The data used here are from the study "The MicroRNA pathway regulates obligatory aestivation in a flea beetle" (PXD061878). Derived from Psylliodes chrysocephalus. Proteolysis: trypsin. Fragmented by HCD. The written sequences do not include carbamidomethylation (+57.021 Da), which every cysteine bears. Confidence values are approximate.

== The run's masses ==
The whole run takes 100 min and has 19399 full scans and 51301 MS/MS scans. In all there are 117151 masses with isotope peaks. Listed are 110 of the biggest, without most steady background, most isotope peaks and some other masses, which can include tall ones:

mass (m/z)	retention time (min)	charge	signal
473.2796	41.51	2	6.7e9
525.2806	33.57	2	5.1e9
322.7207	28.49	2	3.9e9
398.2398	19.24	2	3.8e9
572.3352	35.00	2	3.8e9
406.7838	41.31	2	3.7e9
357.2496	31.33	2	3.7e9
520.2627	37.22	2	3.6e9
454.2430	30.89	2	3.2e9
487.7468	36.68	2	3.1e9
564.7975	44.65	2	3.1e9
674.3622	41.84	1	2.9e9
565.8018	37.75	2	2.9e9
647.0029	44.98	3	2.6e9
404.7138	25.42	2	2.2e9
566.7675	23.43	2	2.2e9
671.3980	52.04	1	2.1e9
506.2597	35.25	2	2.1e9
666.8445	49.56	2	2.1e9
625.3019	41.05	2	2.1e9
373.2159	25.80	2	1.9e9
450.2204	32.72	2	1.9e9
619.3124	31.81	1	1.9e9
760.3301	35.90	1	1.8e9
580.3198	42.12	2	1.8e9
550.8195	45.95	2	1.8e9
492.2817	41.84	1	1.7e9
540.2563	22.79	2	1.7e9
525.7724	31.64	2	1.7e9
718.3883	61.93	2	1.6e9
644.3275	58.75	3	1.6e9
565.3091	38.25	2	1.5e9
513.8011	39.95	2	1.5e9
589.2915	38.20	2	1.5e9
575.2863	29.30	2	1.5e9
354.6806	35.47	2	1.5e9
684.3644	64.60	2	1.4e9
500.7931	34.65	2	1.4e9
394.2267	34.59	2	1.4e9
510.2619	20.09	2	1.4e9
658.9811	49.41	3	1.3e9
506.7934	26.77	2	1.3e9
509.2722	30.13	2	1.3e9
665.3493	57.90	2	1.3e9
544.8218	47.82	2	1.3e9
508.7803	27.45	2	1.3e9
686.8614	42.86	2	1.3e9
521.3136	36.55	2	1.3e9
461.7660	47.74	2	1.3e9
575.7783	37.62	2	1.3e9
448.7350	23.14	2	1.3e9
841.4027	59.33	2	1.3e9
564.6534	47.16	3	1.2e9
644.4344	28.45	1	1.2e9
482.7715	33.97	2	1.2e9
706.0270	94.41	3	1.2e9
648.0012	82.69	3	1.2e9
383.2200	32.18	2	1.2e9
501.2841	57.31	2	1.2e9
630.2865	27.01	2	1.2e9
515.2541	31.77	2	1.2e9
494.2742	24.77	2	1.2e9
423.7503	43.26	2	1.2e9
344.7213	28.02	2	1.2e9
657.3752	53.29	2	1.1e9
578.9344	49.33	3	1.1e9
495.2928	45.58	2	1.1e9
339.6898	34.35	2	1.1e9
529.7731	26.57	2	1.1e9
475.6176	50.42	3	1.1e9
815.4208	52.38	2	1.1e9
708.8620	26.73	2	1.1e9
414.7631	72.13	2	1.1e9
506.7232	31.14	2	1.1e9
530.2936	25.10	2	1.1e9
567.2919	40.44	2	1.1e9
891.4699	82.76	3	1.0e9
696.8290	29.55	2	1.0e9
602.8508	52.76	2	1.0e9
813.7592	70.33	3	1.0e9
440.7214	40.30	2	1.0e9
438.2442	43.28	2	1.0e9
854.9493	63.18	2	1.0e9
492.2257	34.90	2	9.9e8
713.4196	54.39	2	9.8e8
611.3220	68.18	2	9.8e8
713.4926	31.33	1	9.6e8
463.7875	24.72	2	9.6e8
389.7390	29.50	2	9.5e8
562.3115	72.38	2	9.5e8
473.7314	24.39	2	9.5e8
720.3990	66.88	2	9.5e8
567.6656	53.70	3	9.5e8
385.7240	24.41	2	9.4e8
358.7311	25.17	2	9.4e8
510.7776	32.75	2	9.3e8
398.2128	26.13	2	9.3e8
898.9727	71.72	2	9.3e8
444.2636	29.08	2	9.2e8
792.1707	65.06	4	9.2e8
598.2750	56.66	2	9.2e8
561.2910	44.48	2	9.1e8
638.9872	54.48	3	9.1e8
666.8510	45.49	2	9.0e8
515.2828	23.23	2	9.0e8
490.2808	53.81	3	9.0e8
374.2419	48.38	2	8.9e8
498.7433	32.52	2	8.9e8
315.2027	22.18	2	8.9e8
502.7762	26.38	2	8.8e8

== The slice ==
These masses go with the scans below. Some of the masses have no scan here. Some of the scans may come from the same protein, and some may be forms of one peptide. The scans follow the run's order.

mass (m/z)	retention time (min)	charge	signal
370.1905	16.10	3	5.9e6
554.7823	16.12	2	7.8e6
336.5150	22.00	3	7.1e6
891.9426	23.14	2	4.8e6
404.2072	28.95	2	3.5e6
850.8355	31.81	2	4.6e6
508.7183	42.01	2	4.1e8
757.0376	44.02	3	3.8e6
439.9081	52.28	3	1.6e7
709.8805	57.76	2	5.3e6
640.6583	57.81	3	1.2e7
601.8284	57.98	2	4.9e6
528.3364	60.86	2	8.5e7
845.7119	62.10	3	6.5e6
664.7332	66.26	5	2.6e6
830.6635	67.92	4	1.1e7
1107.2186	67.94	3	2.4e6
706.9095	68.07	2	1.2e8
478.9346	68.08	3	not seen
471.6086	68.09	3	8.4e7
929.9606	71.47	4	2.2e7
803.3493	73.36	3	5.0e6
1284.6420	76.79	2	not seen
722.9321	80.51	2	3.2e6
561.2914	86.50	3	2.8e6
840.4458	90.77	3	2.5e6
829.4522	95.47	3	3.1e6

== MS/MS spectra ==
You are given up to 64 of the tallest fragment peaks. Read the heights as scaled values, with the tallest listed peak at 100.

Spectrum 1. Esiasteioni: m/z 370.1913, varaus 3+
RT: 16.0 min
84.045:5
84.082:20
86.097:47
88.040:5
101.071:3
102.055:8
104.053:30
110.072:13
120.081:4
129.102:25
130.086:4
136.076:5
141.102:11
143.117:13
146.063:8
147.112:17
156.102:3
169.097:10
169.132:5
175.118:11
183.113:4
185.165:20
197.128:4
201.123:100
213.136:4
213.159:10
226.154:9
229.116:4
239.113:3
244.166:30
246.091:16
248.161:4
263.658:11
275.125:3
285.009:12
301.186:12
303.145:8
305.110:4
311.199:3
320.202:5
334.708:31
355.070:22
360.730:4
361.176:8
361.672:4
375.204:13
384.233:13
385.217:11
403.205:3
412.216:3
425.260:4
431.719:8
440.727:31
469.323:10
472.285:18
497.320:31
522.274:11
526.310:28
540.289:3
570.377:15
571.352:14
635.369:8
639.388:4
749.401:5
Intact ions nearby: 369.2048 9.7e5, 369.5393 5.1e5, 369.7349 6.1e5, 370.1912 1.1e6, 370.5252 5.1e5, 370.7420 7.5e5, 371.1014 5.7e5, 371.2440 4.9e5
Peptide: DIMNIHHTK (very strong, 99%)
Protein: Superoxide dismutase (PSYICH_LOCUS7452, A0A9P0CQ10)
Matched peaks:
  84.082 K-NH3 immonium
  86.097 L/I immonium
  88.040 a1
  104.053 M immonium
  110.072 H immonium
  129.102 y1-H2O
  130.086 y1-NH3
  147.112 y1
  201.123 a2
  229.116 b2
  248.161 y2
  375.204 y6++
  385.217 y3
  431.719 y7-H2O++
  440.727 y7++
  522.274 y4
  635.369 y5
  749.401 y6

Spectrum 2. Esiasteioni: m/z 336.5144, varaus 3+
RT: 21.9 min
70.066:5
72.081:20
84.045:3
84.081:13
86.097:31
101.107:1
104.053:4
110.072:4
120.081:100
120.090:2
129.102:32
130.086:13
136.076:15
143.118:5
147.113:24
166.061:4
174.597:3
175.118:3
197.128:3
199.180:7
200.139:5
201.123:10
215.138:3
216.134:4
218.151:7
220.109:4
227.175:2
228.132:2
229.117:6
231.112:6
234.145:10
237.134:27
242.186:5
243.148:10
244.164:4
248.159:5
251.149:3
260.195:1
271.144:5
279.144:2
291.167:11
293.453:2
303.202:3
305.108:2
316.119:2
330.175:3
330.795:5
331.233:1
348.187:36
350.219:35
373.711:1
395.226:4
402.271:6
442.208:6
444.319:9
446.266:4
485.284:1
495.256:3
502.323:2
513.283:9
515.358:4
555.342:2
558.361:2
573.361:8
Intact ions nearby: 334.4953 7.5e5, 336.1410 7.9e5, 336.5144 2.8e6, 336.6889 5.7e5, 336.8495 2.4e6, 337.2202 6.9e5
Peptide: VHIYFGGSK (very strong, 99%)
Protein: Thioredoxin domain-containing protein 17 (PSYICH_LOCUS2497, A0A9P0CIR8)
Matched peaks:
  72.081 V immonium
  84.081 K-NH3 immonium
  86.097 L/I immonium
  101.107 K immonium
  110.072 H immonium
  120.081 F immonium
  129.102 y1-H2O
  130.086 y1-NH3
  136.076 Y immonium
  147.113 y1
  174.597 y4++
  216.134 y2-H2O
  234.145 y2
  237.134 b2
  251.149 internal-HI
  291.167 y3
  330.175 y4-H2O
  348.187 y4
  350.219 b3
  485.284 a4
  495.256 y5
  513.283 b4

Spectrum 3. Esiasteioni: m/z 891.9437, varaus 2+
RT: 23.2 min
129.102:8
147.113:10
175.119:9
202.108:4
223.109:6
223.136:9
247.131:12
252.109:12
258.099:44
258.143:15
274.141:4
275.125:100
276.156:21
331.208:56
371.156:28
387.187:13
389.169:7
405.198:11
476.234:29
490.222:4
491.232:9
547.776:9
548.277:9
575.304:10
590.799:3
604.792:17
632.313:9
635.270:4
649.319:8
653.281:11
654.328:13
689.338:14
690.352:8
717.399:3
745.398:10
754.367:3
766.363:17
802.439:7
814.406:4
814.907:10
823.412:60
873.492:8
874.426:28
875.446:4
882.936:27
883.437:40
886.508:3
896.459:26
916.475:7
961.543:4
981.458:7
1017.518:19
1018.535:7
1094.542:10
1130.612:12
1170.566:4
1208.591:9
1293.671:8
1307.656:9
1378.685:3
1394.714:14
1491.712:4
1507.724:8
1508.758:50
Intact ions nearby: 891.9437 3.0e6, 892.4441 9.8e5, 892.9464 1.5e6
Peptide: HHNTYITNLNVAEEK (very strong, 99%)
Protein: Superoxide dismutase (PSYICH_LOCUS7452, A0A9P0CQ10)
Matched peaks:
  129.102 y1-H2O
  147.113 y1
  247.131 a2
  252.109 internal-HN
  258.143 y2-H2O
  275.125 b2
  276.156 y2
  371.156 b3-H2O
  387.187 y3-H2O
  389.169 b3
  405.198 y3
  476.234 y4
  490.222 b4
  491.232 b8++
  547.776 b9++
  548.277 b9++ isotope
  575.304 y5
  604.792 b10++
  635.270 b5-H2O
  653.281 b5
  654.328 b11++
  689.338 y6
  754.367 b13++
  766.363 b6
  802.439 y7
  814.406 y14-H2O++
  814.907 y14-NH3++
  823.412 y14++
  882.936 p-H2O++
  883.437 p-NH3++
  916.475 y8
  981.458 b8
  1017.518 y9
  1094.542 b9
  1130.612 y10
  1208.591 b10
  1293.671 y11
  1307.656 b11
  1378.685 b12
  1394.714 y12
  1507.724 b13
  1508.758 y13

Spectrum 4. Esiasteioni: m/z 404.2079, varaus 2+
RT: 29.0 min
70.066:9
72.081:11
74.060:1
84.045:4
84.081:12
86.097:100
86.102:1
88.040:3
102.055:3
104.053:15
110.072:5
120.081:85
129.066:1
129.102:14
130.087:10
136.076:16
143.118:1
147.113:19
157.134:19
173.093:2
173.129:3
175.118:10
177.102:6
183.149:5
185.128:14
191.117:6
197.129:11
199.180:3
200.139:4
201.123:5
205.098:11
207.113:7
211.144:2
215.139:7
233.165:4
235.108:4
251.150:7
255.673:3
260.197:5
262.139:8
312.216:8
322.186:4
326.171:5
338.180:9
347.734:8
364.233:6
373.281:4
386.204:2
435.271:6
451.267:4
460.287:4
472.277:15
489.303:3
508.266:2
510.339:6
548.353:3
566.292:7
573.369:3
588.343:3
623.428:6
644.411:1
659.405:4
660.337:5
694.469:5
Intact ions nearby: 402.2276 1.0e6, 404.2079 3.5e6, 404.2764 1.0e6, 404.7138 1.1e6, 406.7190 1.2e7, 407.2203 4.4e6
Peptide: FGMPIDK (moderate, 80%)
Protein: Dynein beta chain, ciliary (PSYICH_LOCUS11017, A0A9P0GCN5), if the peptide is right
Matched peaks:
  70.066 P immonium
  84.081 K-NH3 immonium
  86.097 L/I immonium
  88.040 D immonium
  104.053 M immonium
  120.081 F immonium
  129.102 y1-H2O
  130.087 y1-NH3
  147.113 y1
  177.102 a2
  183.149 internal-PI-CO
  205.098 b2
  211.144 internal-PI
  262.139 y2
  326.171 internal-PID
  472.277 y4
  660.337 y6

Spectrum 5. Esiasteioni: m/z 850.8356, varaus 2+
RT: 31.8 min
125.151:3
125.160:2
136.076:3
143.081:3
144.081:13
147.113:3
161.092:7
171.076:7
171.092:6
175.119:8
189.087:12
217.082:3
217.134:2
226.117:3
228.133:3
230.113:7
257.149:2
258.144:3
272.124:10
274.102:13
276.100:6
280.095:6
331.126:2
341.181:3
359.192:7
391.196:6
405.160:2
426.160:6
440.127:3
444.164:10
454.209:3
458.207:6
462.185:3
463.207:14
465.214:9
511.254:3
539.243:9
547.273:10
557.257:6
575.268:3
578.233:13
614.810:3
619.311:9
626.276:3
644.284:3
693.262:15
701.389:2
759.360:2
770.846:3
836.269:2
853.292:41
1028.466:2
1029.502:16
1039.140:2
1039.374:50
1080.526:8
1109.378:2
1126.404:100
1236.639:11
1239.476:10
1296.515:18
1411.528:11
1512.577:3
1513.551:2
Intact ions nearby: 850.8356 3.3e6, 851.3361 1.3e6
Peptide: STTDGLSWCDDCQR (very strong, 99%)
Protein: Thioredoxin domain-containing protein 17 (PSYICH_LOCUS2497, A0A9P0CIR8)
Matched peaks:
  161.092 a2
  171.076 b2-H2O
  175.119 y1
  189.087 b2
  217.082 internal-TD
  258.144 internal-GLS
  272.124 b3-H2O
  274.102 internal-TDG
  405.160 b4
  444.164 b5-H2O
  462.185 b5
  463.207 y3
  547.273 a6
  557.257 b6-H2O
  575.268 b6
  578.233 y4
  644.284 b7-H2O
  693.262 y5
  836.269 y6-NH3
  853.292 y6
  1039.374 y7
  1109.378 y8-NH3
  1126.404 y8
  1239.476 y9
  1296.515 y10
  1411.528 y11
  1512.577 y12

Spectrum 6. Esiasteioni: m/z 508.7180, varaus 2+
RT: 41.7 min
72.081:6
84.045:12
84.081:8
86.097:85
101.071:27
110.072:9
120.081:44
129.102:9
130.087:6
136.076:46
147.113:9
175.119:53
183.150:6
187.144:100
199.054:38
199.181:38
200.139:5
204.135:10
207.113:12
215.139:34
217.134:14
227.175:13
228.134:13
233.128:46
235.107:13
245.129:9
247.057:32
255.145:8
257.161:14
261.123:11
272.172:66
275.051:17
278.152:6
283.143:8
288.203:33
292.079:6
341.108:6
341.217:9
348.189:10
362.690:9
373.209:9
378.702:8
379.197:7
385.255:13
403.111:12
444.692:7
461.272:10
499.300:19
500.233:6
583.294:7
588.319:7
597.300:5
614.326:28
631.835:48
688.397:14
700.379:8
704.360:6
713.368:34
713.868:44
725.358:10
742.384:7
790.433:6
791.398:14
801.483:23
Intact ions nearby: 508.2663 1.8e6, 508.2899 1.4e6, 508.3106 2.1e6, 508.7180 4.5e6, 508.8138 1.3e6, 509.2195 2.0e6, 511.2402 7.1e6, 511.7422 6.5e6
Peptide: no reliable match

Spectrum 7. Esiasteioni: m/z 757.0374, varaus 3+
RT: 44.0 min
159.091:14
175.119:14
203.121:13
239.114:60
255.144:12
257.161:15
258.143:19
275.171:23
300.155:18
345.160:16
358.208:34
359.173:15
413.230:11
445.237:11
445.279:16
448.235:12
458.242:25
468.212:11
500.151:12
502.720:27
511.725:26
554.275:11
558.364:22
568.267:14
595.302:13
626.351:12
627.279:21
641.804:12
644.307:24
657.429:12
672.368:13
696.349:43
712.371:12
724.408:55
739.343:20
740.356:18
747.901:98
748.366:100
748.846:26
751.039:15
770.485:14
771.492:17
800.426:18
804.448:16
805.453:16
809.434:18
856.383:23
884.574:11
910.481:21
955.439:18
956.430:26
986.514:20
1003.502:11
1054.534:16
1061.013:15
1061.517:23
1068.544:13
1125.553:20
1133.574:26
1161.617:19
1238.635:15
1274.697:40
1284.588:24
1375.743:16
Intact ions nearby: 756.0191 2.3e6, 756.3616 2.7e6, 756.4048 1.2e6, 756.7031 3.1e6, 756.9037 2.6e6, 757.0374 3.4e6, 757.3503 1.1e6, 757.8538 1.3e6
Peptide: FN[Deamidated]GGGHLNHSIFWQNLSPNK at M+1 (moderate, 80%)
Protein: Superoxide dismutase (PSYICH_LOCUS7452, A0A9P0CQ10), if the peptide is right
Matched peaks:
  159.091 W immonium
  358.208 y3
  445.237 y4
  468.212 b9++
  502.720 b10-H2O++
  511.725 b10++
  568.267 b11++
  641.804 b12++
  672.368 y6
  800.426 y7
  986.514 y8
  1003.502 y18++
  1061.013 y19++
  1061.517 y19++ isotope
  1133.574 y9

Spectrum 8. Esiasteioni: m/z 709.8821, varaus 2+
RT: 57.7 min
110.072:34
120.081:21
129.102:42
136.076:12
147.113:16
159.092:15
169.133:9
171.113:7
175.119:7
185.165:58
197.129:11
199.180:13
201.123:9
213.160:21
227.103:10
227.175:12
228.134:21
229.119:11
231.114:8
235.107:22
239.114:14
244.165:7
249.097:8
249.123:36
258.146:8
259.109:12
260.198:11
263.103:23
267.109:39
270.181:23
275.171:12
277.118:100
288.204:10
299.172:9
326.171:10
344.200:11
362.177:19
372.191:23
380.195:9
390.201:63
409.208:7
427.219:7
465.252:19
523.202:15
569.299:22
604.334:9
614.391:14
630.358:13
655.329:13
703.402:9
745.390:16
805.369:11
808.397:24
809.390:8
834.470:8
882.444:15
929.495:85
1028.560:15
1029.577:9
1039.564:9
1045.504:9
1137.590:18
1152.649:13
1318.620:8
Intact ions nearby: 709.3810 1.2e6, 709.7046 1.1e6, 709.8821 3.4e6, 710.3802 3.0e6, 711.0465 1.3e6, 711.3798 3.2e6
Peptide: EFIVPEVTIDQK at M+1 (very strong, 99%)
Protein: Protein takeout-like (PSYICH_LOCUS2426, A0A9P0G4A9)
Matched peaks:
  120.081 F immonium
  129.102 y1-H2O
  147.113 y1
  249.123 a2
  258.146 y2-NH3
  259.109 b2-H2O
  275.171 y2
  277.118 b2
  326.171 internal-VPE
  372.191 b3-H2O
  390.201 b3
  427.219 internal-PEVT
  465.252 y8++
  604.334 y5
  655.329 internal-PEVTID
  703.402 y6
  929.495 y8
  1028.560 b9

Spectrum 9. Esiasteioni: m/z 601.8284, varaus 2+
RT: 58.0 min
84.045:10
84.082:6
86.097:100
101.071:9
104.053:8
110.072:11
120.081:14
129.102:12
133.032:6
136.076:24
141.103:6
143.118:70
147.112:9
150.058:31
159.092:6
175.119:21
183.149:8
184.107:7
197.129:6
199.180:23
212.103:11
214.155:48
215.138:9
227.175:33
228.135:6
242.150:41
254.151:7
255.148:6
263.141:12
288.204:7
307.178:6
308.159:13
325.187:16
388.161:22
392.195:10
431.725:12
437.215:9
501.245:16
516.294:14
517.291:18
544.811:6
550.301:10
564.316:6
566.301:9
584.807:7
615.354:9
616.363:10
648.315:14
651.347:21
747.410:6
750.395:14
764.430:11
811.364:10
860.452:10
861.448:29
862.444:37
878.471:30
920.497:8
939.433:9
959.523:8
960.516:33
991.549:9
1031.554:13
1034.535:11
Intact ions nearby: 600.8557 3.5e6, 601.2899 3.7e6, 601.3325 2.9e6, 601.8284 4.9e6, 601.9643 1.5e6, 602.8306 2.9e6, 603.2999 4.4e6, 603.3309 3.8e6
Peptide: NPLNITLFDR (very strong, 99%)
Protein: Copper transport protein (PSYICH_LOCUS1716, A0A9P0CF15)
Matched peaks:
  86.097 L/I immonium
  120.081 F immonium
  175.119 y1
  184.107 a2
  212.103 b2
  307.178 b3-H2O
  308.159 b3-NH3
  325.187 b3
  437.215 y3
  544.811 y9++
  550.301 y4
  651.347 y5
  747.410 y6-NH3
  764.430 y6
  861.448 y7-NH3
  878.471 y7
  991.549 y8

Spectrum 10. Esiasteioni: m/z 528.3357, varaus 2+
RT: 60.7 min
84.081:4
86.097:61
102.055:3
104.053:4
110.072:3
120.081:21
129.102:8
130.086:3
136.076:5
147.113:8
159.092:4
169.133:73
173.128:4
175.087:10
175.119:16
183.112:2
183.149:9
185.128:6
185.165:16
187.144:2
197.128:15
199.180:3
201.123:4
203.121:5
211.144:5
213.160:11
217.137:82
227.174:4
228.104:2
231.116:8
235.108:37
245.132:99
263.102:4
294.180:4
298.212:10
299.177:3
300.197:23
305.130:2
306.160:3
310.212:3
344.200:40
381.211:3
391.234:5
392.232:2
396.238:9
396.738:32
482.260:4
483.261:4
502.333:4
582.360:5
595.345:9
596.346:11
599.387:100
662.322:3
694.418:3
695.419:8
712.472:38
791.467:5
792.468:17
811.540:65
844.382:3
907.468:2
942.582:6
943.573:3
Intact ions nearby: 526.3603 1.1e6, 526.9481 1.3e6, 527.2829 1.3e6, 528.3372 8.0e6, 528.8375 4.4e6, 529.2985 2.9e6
Peptide: LMVLPTIIR (very strong, 99%)
Protein: Thioredoxin domain-containing protein 17 (PSYICH_LOCUS2497, A0A9P0CIR8)
Matched peaks:
  86.097 L/I immonium
  104.053 M immonium
  175.119 y1
  183.149 internal-LP-CO
  185.165 internal-VL-CO
  199.180 internal-II-CO
  203.121 internal-MV-CO
  211.144 internal-LP
  213.160 internal-VL
  217.137 a2
  227.174 internal-II
  231.116 internal-MV
  245.132 b2
  300.197 y5++
  310.212 internal-VLP
  344.200 b3
  502.333 y4
  582.360 y5-NH3
  599.387 y5
  712.472 y6
  811.540 y7
  942.582 y8
Likely also present: DFPVITSFK (2+), giving y1 147.113, b2 263.102, y2 294.180, y3 381.211, y4 482.260, y5 595.345, y6 694.418, y7 791.467

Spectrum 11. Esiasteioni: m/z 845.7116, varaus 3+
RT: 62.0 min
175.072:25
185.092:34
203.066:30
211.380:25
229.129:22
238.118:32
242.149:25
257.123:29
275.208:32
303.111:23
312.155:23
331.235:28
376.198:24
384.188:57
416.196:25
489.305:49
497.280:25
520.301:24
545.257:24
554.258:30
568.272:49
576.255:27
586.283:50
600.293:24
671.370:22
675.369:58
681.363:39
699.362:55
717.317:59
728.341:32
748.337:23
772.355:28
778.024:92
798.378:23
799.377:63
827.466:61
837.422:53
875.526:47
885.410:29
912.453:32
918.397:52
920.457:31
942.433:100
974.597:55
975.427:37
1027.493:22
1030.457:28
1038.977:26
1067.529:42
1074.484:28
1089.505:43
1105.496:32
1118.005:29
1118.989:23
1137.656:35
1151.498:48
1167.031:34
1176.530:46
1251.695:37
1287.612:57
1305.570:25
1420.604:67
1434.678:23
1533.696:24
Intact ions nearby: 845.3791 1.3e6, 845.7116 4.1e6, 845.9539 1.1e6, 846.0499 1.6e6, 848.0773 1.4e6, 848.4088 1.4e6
Peptide: SDPSAQLCAAIDESFGSYDNMKK at M+1 (very strong, 99%)
Protein: Superoxide dismutase (PSYICH_LOCUS7452, A0A9P0CQ10)
Matched peaks:
  175.072 a2
  203.066 b2
  275.208 y2
  303.111 internal-CAA
  384.188 internal-PSAQ
  416.196 internal-LCAA
  520.301 y4
  545.257 y9++
  778.024 y21+++
  798.378 y6
  799.377 y6 isotope
  885.410 y7
  918.397 y16++
  942.433 y8
  1030.457 y18-NH3++
  1038.977 y18++
  1074.484 y19++
  1089.505 y9
  1118.005 y20++
  1176.530 y10
  1305.570 y11
  1420.604 y12
  1533.696 y13

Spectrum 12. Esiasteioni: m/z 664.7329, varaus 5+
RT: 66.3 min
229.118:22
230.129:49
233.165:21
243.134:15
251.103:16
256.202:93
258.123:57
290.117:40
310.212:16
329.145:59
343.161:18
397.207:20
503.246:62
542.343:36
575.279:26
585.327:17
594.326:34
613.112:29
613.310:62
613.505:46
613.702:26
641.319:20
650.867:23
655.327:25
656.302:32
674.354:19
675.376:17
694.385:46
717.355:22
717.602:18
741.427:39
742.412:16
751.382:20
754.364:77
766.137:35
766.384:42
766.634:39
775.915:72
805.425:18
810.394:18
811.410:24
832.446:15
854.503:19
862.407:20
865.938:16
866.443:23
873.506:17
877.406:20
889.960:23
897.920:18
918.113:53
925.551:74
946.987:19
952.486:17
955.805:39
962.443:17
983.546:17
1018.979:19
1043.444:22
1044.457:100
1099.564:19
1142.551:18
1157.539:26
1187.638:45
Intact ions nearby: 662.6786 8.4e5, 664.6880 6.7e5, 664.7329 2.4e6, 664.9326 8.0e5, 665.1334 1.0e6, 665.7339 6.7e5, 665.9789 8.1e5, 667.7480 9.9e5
Peptide: AWPVISEEIEKLEASEPESHFVHVEVGDR at M+1 (strong, 90%)
Protein: Thioredoxin domain-containing protein 17 (PSYICH_LOCUS2497, A0A9P0CIR8)
Matched peaks:
  230.129 a2
  258.123 b2
  310.212 internal-PVI
  397.207 y7-H2O++
  503.246 y13+++
  575.279 y5
  641.319 y11++
  655.327 internal-PVISEE
  674.354 y6
  754.364 y13++
  811.410 y7
  862.407 y15++
  897.920 y16++
  918.113 y24+++
  955.805 y25+++
  962.443 y17++
  1018.979 y18++

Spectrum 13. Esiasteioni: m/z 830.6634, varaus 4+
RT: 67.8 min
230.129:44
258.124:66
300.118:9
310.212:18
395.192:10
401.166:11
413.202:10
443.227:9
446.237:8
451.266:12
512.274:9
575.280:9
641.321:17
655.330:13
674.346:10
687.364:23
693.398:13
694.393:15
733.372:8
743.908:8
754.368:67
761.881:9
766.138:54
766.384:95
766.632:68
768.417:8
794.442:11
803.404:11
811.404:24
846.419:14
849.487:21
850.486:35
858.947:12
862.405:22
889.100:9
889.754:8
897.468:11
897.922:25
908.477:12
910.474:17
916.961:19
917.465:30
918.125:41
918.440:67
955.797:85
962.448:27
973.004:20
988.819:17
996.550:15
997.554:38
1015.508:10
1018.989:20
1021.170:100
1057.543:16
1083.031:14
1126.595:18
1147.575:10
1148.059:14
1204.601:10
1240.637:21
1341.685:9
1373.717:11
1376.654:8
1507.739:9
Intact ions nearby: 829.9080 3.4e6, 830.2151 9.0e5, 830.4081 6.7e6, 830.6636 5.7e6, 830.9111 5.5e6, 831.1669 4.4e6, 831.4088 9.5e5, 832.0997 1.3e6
Peptide: AWPVISEEIEKLEASEPESHFVHVEVGDR at M+1 (very strong, 99%)
Protein: Thioredoxin domain-containing protein 17 (PSYICH_LOCUS2497, A0A9P0CIR8)
Matched peaks:
  230.129 a2
  258.124 b2
  310.212 internal-PVI
  401.166 internal-EVGD
  446.237 y4
  575.280 y5
  641.321 y11++
  655.330 internal-PVISEE
  674.346 y6
  754.368 y13++
  766.138 y27++++
  766.384 y27++++ isotope
  766.632 y27++++ 2nd isotope
  811.404 y7
  862.405 y15++
  889.100 y23+++
  897.922 y16++
  910.474 y8
  955.797 y25+++
  962.448 y17++
  988.819 y26+++
  1018.989 y18++
  1021.170 y27+++
  1057.543 y9
  1083.031 y19++
  1376.654 y24++
  1507.739 y13

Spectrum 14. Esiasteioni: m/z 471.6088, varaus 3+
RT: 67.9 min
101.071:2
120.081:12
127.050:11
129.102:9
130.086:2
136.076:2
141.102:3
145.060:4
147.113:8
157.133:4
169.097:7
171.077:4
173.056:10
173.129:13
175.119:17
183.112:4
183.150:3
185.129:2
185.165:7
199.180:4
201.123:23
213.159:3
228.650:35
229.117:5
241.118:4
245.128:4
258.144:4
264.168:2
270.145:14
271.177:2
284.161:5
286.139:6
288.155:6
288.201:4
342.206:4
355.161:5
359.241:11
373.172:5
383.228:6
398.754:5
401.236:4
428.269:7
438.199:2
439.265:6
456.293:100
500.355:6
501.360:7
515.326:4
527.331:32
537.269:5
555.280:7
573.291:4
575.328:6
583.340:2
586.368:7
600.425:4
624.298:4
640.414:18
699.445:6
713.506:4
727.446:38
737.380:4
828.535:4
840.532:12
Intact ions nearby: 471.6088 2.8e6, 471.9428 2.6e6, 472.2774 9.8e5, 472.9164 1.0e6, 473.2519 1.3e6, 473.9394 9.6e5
Peptide: GDISTVISLAPALR (very strong, 99%)
Protein: Superoxide dismutase (PSYICH_LOCUS7452, A0A9P0CQ10)
Matched peaks:
  141.102 internal-AP-CO
  145.060 a2
  157.133 internal-LA-CO
  169.097 internal-AP
  173.056 b2
  173.129 internal-IS-CO
  175.119 y1
  183.112 internal-IS-H2O
  185.129 internal-LA
  185.165 internal-VI-CO
  201.123 internal-IS
  213.159 internal-VI
  228.650 y4++
  229.117 internal-DI
  258.144 a3
  264.168 y5++
  270.145 internal-STV-H2O
  271.177 y2-NH3
  286.139 b3
  288.155 internal-STV
  288.201 y2
  355.161 b4-H2O
  359.241 y3
  373.172 b4
  439.265 y4-NH3
  456.293 y4
  527.331 y5
  555.280 b6-H2O
  573.291 b6
  640.414 y6
  727.446 y7
  840.532 y8

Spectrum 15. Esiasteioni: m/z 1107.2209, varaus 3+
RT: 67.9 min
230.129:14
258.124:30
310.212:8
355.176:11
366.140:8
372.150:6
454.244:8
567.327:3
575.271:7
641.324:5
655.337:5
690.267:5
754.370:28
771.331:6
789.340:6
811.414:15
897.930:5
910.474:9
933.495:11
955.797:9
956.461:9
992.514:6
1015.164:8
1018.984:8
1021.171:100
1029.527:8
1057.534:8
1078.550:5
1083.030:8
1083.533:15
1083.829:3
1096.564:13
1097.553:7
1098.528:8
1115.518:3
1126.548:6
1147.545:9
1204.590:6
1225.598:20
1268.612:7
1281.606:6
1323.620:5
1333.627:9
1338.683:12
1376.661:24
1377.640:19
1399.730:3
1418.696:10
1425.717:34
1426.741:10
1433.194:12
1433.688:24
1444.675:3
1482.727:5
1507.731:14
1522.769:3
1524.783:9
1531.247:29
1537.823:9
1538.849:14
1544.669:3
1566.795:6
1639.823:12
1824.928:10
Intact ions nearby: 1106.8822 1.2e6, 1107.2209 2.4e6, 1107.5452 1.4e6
Peptide: AWPVISEEIEKLEASEPESHFVHVEVGDR at M+1 (very strong, 99%)
Protein: Thioredoxin domain-containing protein 17 (PSYICH_LOCUS2497, A0A9P0CIR8)
Matched peaks:
  230.129 a2
  258.124 b2
  310.212 internal-PVI
  355.176 b3
  454.244 b4
  567.327 b5
  575.271 y5
  641.324 y11++
  754.370 y13++
  811.414 y7
  897.930 y16++
  910.474 y8
  1018.984 y18++
  1021.171 y27+++
  1057.534 y9
  1083.030 y19++
  1083.533 y19++ isotope
  1147.545 y20++
  1268.612 y22++
  1376.661 y24++
  1433.194 y25++
  1433.688 y25++ isotope
  1482.727 y26++
  1507.731 y13
  1522.769 y27-NH3++
  1524.783 b13
  1531.247 y27++

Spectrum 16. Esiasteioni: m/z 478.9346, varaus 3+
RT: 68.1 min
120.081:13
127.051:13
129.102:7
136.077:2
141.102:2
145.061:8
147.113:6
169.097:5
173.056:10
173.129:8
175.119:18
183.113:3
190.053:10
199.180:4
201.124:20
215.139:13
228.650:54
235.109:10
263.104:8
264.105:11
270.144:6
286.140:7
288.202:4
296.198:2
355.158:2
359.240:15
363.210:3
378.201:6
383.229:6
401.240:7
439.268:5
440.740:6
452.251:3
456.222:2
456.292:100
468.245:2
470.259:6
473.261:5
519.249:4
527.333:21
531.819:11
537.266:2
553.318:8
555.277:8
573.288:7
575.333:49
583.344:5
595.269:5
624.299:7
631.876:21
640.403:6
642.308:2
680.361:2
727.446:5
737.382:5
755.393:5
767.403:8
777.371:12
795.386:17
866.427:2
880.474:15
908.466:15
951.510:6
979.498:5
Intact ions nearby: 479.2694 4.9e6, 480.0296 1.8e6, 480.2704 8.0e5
Peptide: unknown

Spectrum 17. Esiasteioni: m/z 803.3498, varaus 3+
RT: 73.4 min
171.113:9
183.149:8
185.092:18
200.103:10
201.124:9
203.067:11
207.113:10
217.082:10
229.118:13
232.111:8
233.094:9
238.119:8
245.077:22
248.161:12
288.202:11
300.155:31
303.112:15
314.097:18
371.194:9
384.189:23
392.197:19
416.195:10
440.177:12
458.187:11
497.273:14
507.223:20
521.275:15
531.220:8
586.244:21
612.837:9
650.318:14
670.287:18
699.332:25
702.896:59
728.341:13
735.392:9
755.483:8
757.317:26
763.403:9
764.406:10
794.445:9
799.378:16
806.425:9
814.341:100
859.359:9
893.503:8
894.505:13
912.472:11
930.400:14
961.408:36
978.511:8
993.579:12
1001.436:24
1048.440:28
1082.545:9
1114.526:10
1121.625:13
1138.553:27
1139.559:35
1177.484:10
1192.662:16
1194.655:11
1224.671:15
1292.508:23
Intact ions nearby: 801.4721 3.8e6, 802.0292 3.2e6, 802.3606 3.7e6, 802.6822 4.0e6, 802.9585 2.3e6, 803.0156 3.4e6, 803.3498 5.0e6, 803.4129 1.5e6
Peptide: SDPSAQLCAAIDESFGSYDNMK at M+2 (very strong, 99%)
Protein: Superoxide dismutase (PSYICH_LOCUS7452, A0A9P0CQ10)
Matched peaks:
  203.067 b2
  300.155 internal-AID
  303.112 internal-CAA
  371.194 internal-AAID
  384.189 internal-PSAQ
  392.197 y3
  416.195 internal-LCAA
  440.177 b5-H2O
  458.187 b5
  497.273 internal-PSAQL
  507.223 y4
  586.244 b6
  670.287 y5
  699.332 b7
  757.317 y6
  814.341 y7
  859.359 b8
  930.400 b9
  961.408 y8
  1001.436 b10
  1048.440 y9
  1114.526 b11
  1177.484 y10
  1292.508 y11

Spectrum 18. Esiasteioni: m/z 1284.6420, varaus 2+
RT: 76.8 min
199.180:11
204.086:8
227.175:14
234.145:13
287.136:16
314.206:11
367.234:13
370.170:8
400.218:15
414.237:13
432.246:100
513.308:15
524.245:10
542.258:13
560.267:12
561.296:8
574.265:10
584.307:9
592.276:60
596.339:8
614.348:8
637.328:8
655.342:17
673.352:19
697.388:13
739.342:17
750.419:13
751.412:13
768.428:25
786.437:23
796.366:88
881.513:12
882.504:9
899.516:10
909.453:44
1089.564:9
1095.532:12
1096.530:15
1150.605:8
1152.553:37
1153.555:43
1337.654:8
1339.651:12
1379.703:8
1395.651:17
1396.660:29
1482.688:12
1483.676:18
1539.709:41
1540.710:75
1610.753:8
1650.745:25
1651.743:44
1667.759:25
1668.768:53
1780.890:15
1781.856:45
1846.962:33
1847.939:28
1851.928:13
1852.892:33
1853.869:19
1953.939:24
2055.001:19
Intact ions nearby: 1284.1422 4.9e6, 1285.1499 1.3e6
Peptide: LLSAQTTAIQ[Deamidated]GSGWGWLGFCPTSK at M+1 (moderate, 75%) or LLSAQTTAIQGSGWGWLGFCPTSK at M+2 (very weak, 15%)
Protein: Superoxide dismutase (PSYICH_LOCUS7452, A0A9P0CQ10)
Matched peaks (best match):
  199.180 a2
  227.175 b2
  234.145 y2
  287.136 internal-SAQ
  314.206 b3
  367.234 b4-H2O
  400.218 internal-LSAQ
  414.237 y4-H2O
  432.246 y4
  513.308 b5
  574.265 y5-H2O
  592.276 y5
  596.339 b6-H2O
  614.348 b6
  697.388 b7-H2O
  739.342 y6
  768.428 b8-H2O
  786.437 b8
  796.366 y7
  881.513 b9-H2O
  882.504 b9-NH3
  899.516 b9
  909.453 y8
  1095.532 y9
  1096.530 y9 isotope
  1152.553 y10
  1153.555 y10 isotope
  1395.651 y12
  1396.660 y12 isotope
  1482.688 y13
  1539.709 y14
  1540.710 y14 isotope
  1650.745 y15-H2O
  1651.743 y15-NH3
  1668.768 y15
  1781.856 y16
  1852.892 y17
  1953.939 y18
  2055.001 y19

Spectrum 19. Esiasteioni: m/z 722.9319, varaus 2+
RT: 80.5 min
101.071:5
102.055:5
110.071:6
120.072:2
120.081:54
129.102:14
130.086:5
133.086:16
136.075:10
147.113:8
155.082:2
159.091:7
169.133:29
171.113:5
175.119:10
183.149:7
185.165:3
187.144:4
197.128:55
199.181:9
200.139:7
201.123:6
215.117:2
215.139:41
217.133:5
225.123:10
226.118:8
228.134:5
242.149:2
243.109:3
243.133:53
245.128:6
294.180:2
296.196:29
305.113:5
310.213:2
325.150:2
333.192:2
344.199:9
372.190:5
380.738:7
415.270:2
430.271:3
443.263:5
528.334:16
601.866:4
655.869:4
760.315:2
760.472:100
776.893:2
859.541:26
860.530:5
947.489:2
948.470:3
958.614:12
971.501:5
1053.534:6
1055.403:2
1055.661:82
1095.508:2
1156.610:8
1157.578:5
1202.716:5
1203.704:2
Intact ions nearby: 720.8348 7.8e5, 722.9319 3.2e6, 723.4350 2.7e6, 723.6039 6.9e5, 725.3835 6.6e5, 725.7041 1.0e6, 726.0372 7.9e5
Peptide: ELFPVVPVIYIR (very strong, 99%)
Protein: Dynein beta chain, ciliary (PSYICH_LOCUS11017, A0A9P0GCN5)
Matched peaks:
  102.055 a1
  120.081 F immonium
  136.075 Y immonium
  169.133 internal-PV-CO
  175.119 y1
  197.128 internal-PV
  215.139 a2
  217.133 internal-FP-CO
  225.123 b2-H2O
  243.133 b2
  245.128 internal-FP
  296.196 internal-PVV
  310.213 internal-PVI
  344.199 internal-FPV
  372.190 b3-H2O
  380.738 y6++
  430.271 y7++
  443.263 internal-FPVV
  528.334 y9++
  601.866 y10++
  760.472 y6
  859.541 y7
  958.614 y8
  1055.661 y9
  1202.716 y10

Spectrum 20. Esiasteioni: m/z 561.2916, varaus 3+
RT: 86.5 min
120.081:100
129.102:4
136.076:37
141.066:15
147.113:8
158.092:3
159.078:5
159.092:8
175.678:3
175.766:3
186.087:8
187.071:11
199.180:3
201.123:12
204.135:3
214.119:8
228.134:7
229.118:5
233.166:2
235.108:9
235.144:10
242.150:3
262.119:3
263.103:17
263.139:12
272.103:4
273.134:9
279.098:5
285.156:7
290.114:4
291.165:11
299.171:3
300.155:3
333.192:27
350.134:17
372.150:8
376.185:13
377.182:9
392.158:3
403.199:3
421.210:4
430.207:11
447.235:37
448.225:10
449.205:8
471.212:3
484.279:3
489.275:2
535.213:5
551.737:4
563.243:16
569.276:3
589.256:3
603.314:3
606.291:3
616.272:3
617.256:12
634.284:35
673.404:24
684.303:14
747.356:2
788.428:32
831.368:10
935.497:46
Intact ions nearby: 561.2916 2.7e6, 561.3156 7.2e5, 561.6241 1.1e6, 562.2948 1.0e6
Peptide: ADYVNAIFDIINWK (very strong, 99%)
Protein: Superoxide dismutase (PSYICH_LOCUS7452, A0A9P0CQ10)
Matched peaks:
  120.081 F immonium
  129.102 y1-H2O
  136.076 Y immonium
  147.113 y1
  158.092 internal-NA-CO
  159.078 a2
  159.092 W immonium
  186.087 internal-NA
  187.071 b2
  201.123 internal-DI-CO
  214.119 internal-VN
  228.134 internal-IN
  229.118 internal-DI
  235.108 internal-FD-CO
  235.144 internal-YV-CO
  263.103 internal-FD
  263.139 internal-YV
  279.098 internal-DY
  285.156 internal-VNA
  299.171 internal-NAI
  333.192 y2
  350.134 b3
  376.185 internal-IFD
  377.182 internal-YVN
  421.210 a4
  430.207 y3-NH3
  447.235 y3
  449.205 b4
  563.243 b5
  606.291 a6
  616.272 b6-H2O
  617.256 b6-NH3
  634.284 b6
  673.404 y5
  788.428 y6
  935.497 y7

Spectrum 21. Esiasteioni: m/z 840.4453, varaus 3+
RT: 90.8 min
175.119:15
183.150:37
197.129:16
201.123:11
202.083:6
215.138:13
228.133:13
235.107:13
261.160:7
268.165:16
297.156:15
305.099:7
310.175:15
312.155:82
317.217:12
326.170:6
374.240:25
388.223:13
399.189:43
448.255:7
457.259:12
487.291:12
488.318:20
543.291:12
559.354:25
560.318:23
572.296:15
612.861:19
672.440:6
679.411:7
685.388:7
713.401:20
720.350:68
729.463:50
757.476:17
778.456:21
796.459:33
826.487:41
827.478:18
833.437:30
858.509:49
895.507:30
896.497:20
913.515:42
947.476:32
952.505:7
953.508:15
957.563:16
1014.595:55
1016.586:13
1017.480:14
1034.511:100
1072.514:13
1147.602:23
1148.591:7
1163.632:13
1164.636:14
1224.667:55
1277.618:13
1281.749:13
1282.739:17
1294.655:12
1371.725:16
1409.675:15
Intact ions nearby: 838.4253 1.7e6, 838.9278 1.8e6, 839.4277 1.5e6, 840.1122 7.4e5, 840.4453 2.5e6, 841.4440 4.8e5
Peptide: FPAQVGLISPVDFLSNICWGGIK at M+1 (very strong, 98%)
Protein: Dynein beta chain, ciliary (PSYICH_LOCUS11017, A0A9P0GCN5)
Matched peaks:
  197.129 internal-PV
  201.123 internal-IS
  202.083 internal-SN
  228.133 internal-QV
  261.160 internal-FL
  297.156 internal-PAQ
  312.155 internal-PVD
  317.217 y3
  374.240 y4
  399.189 internal-SPVD
  543.291 b5
  560.318 y5
  713.401 b7
  720.350 y6
  826.487 b8
  833.437 y7
  895.507 b9-H2O
  896.497 b9-NH3
  913.515 b9
  947.476 y8
  1017.480 y9-NH3
  1034.511 y9
  1147.602 y10
  1224.667 b12
  1277.618 y11-NH3
  1294.655 y11
  1371.725 b13
  1409.675 y12

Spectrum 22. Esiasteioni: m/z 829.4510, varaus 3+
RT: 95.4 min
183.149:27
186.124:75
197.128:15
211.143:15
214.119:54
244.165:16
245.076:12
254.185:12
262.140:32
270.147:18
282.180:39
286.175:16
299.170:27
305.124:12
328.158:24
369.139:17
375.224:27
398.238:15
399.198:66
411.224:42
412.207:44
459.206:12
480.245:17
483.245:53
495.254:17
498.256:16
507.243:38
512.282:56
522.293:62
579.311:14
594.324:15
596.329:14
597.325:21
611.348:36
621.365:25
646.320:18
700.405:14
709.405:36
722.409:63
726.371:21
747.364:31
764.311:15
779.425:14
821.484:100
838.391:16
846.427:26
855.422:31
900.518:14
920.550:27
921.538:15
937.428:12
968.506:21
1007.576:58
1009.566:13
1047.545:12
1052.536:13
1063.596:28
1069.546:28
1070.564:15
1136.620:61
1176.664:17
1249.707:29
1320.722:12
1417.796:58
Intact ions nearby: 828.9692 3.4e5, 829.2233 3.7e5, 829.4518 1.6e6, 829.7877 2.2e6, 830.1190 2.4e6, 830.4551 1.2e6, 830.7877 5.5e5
Peptide: NVNALVDEITPAIESVVTVFLDK (very strong, 99%)
Protein: Protein takeout-like (PSYICH_LOCUS2426, A0A9P0G4A9)
Matched peaks:
  186.124 a2
  214.119 b2
  245.076 internal-DE
  262.140 y2
  270.147 internal-TPA
  282.180 internal-PAI
  286.175 internal-SVV
  299.170 internal-NAL
  328.158 b3
  375.224 y3
  398.238 internal-VNAL
  399.198 b4
  411.224 internal-PAIE
  459.206 internal-DEIT
  495.254 b5-NH3
  498.256 internal-PAIES
  512.282 b5
  522.293 y4
  594.324 b6-NH3
  597.325 internal-PAIESV
  611.348 b6
  621.365 y5
  709.405 y13++
  722.409 y6
  726.371 b7
  821.484 y7
  838.391 b8-NH3
  855.422 b8
  920.550 y8
  968.506 b9
  1007.576 y9
  1052.536 b10-NH3
  1069.546 b10
  1136.620 y10
  1249.707 y11
  1417.796 y13

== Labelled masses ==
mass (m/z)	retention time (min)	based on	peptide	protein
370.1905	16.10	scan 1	DIMNIHHTK	Superoxide dismutase (A0A9P0CQ10)
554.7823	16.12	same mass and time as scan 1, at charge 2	DIMNIHHTK	Superoxide dismutase (A0A9P0CQ10)
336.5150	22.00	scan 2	VHIYFGGSK	Thioredoxin domain-containing protein 17 (A0A9P0CIR8)
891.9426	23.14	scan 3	HHNTYITNLNVAEEK	Superoxide dismutase (A0A9P0CQ10)
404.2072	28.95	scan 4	FGMPIDK (uncertain)	Dynein beta chain, ciliary (A0A9P0GCN5), if the peptide is right
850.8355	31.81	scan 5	STTDGLSWCDDCQR	Thioredoxin domain-containing protein 17 (A0A9P0CIR8)
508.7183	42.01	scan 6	not assigned	-
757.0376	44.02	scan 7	FN[Deamidated]GGGHLNHSIFWQNLSPNK at M+1 (uncertain)	Superoxide dismutase (A0A9P0CQ10), if the peptide is right
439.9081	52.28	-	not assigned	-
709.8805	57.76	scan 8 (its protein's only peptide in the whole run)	EFIVPEVTIDQK at M+1	Protein takeout-like (A0A9P0G4A9) (rests on one peptide)
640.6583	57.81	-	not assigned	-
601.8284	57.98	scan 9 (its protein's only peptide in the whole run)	NPLNITLFDR	Copper transport protein (A0A9P0CF15) (rests on one peptide)
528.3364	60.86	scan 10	LMVLPTIIR	Thioredoxin domain-containing protein 17 (A0A9P0CIR8)
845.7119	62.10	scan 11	SDPSAQLCAAIDESFGSYDNMKK at M+1	Superoxide dismutase (A0A9P0CQ10)
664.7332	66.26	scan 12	AWPVISEEIEKLEASEPESHFVHVEVGDR at M+1	Thioredoxin domain-containing protein 17 (A0A9P0CIR8)
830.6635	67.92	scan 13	AWPVISEEIEKLEASEPESHFVHVEVGDR at M+1	Thioredoxin domain-containing protein 17 (A0A9P0CIR8)
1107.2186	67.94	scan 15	AWPVISEEIEKLEASEPESHFVHVEVGDR at M+1	Thioredoxin domain-containing protein 17 (A0A9P0CIR8)
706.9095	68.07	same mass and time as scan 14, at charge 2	GDISTVISLAPALR	Superoxide dismutase (A0A9P0CQ10)
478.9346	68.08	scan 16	not assigned	-
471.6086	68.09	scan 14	GDISTVISLAPALR	Superoxide dismutase (A0A9P0CQ10)
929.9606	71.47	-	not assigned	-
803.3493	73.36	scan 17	SDPSAQLCAAIDESFGSYDNMK at M+2	Superoxide dismutase (A0A9P0CQ10)
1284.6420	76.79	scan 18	LLSAQTTAIQ[Deamidated]GSGWGWLGFCPTSK at M+1 (uncertain)	Superoxide dismutase (A0A9P0CQ10)
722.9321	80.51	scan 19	ELFPVVPVIYIR	Dynein beta chain, ciliary (A0A9P0GCN5)
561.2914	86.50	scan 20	ADYVNAIFDIINWK	Superoxide dismutase (A0A9P0CQ10)
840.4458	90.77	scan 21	FPAQVGLISPVDFLSNICWGGIK at M+1	Dynein beta chain, ciliary (A0A9P0GCN5)
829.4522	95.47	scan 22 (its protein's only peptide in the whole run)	NVNALVDEITPAIESVVTVFLDK	Protein takeout-like (A0A9P0G4A9) (rests on one peptide)

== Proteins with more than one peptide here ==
- Scans 1, 3, 11, 14, 17, 18 and 20: 7 peptides of Superoxide dismutase (PSYICH_LOCUS7452, A0A9P0CQ10). These scans cover residues 40-63, 71-84, 105-151 and 192-205 of its 216 residues. Scan 7 may belong here too.
- Scans 2, 5, 10, 12, 13 and 15: 4 peptides of Thioredoxin domain-containing protein 17 (PSYICH_LOCUS2497, A0A9P0CIR8). These scans cover residues 27-78 and 96-104 of its 131 residues.
- Scans 8 and 22: 2 peptides of Protein takeout-like (PSYICH_LOCUS2426, A0A9P0G4A9). These scans cover residues 67-78 and 213-235 of its 252 residues.
- Scans 19 and 21: 2 peptides of Dynein beta chain, ciliary (PSYICH_LOCUS11017, A0A9P0GCN5). These scans cover residues 3815-3837 and 4457-4468 of its 4521 residues. Scan 4 may belong here too.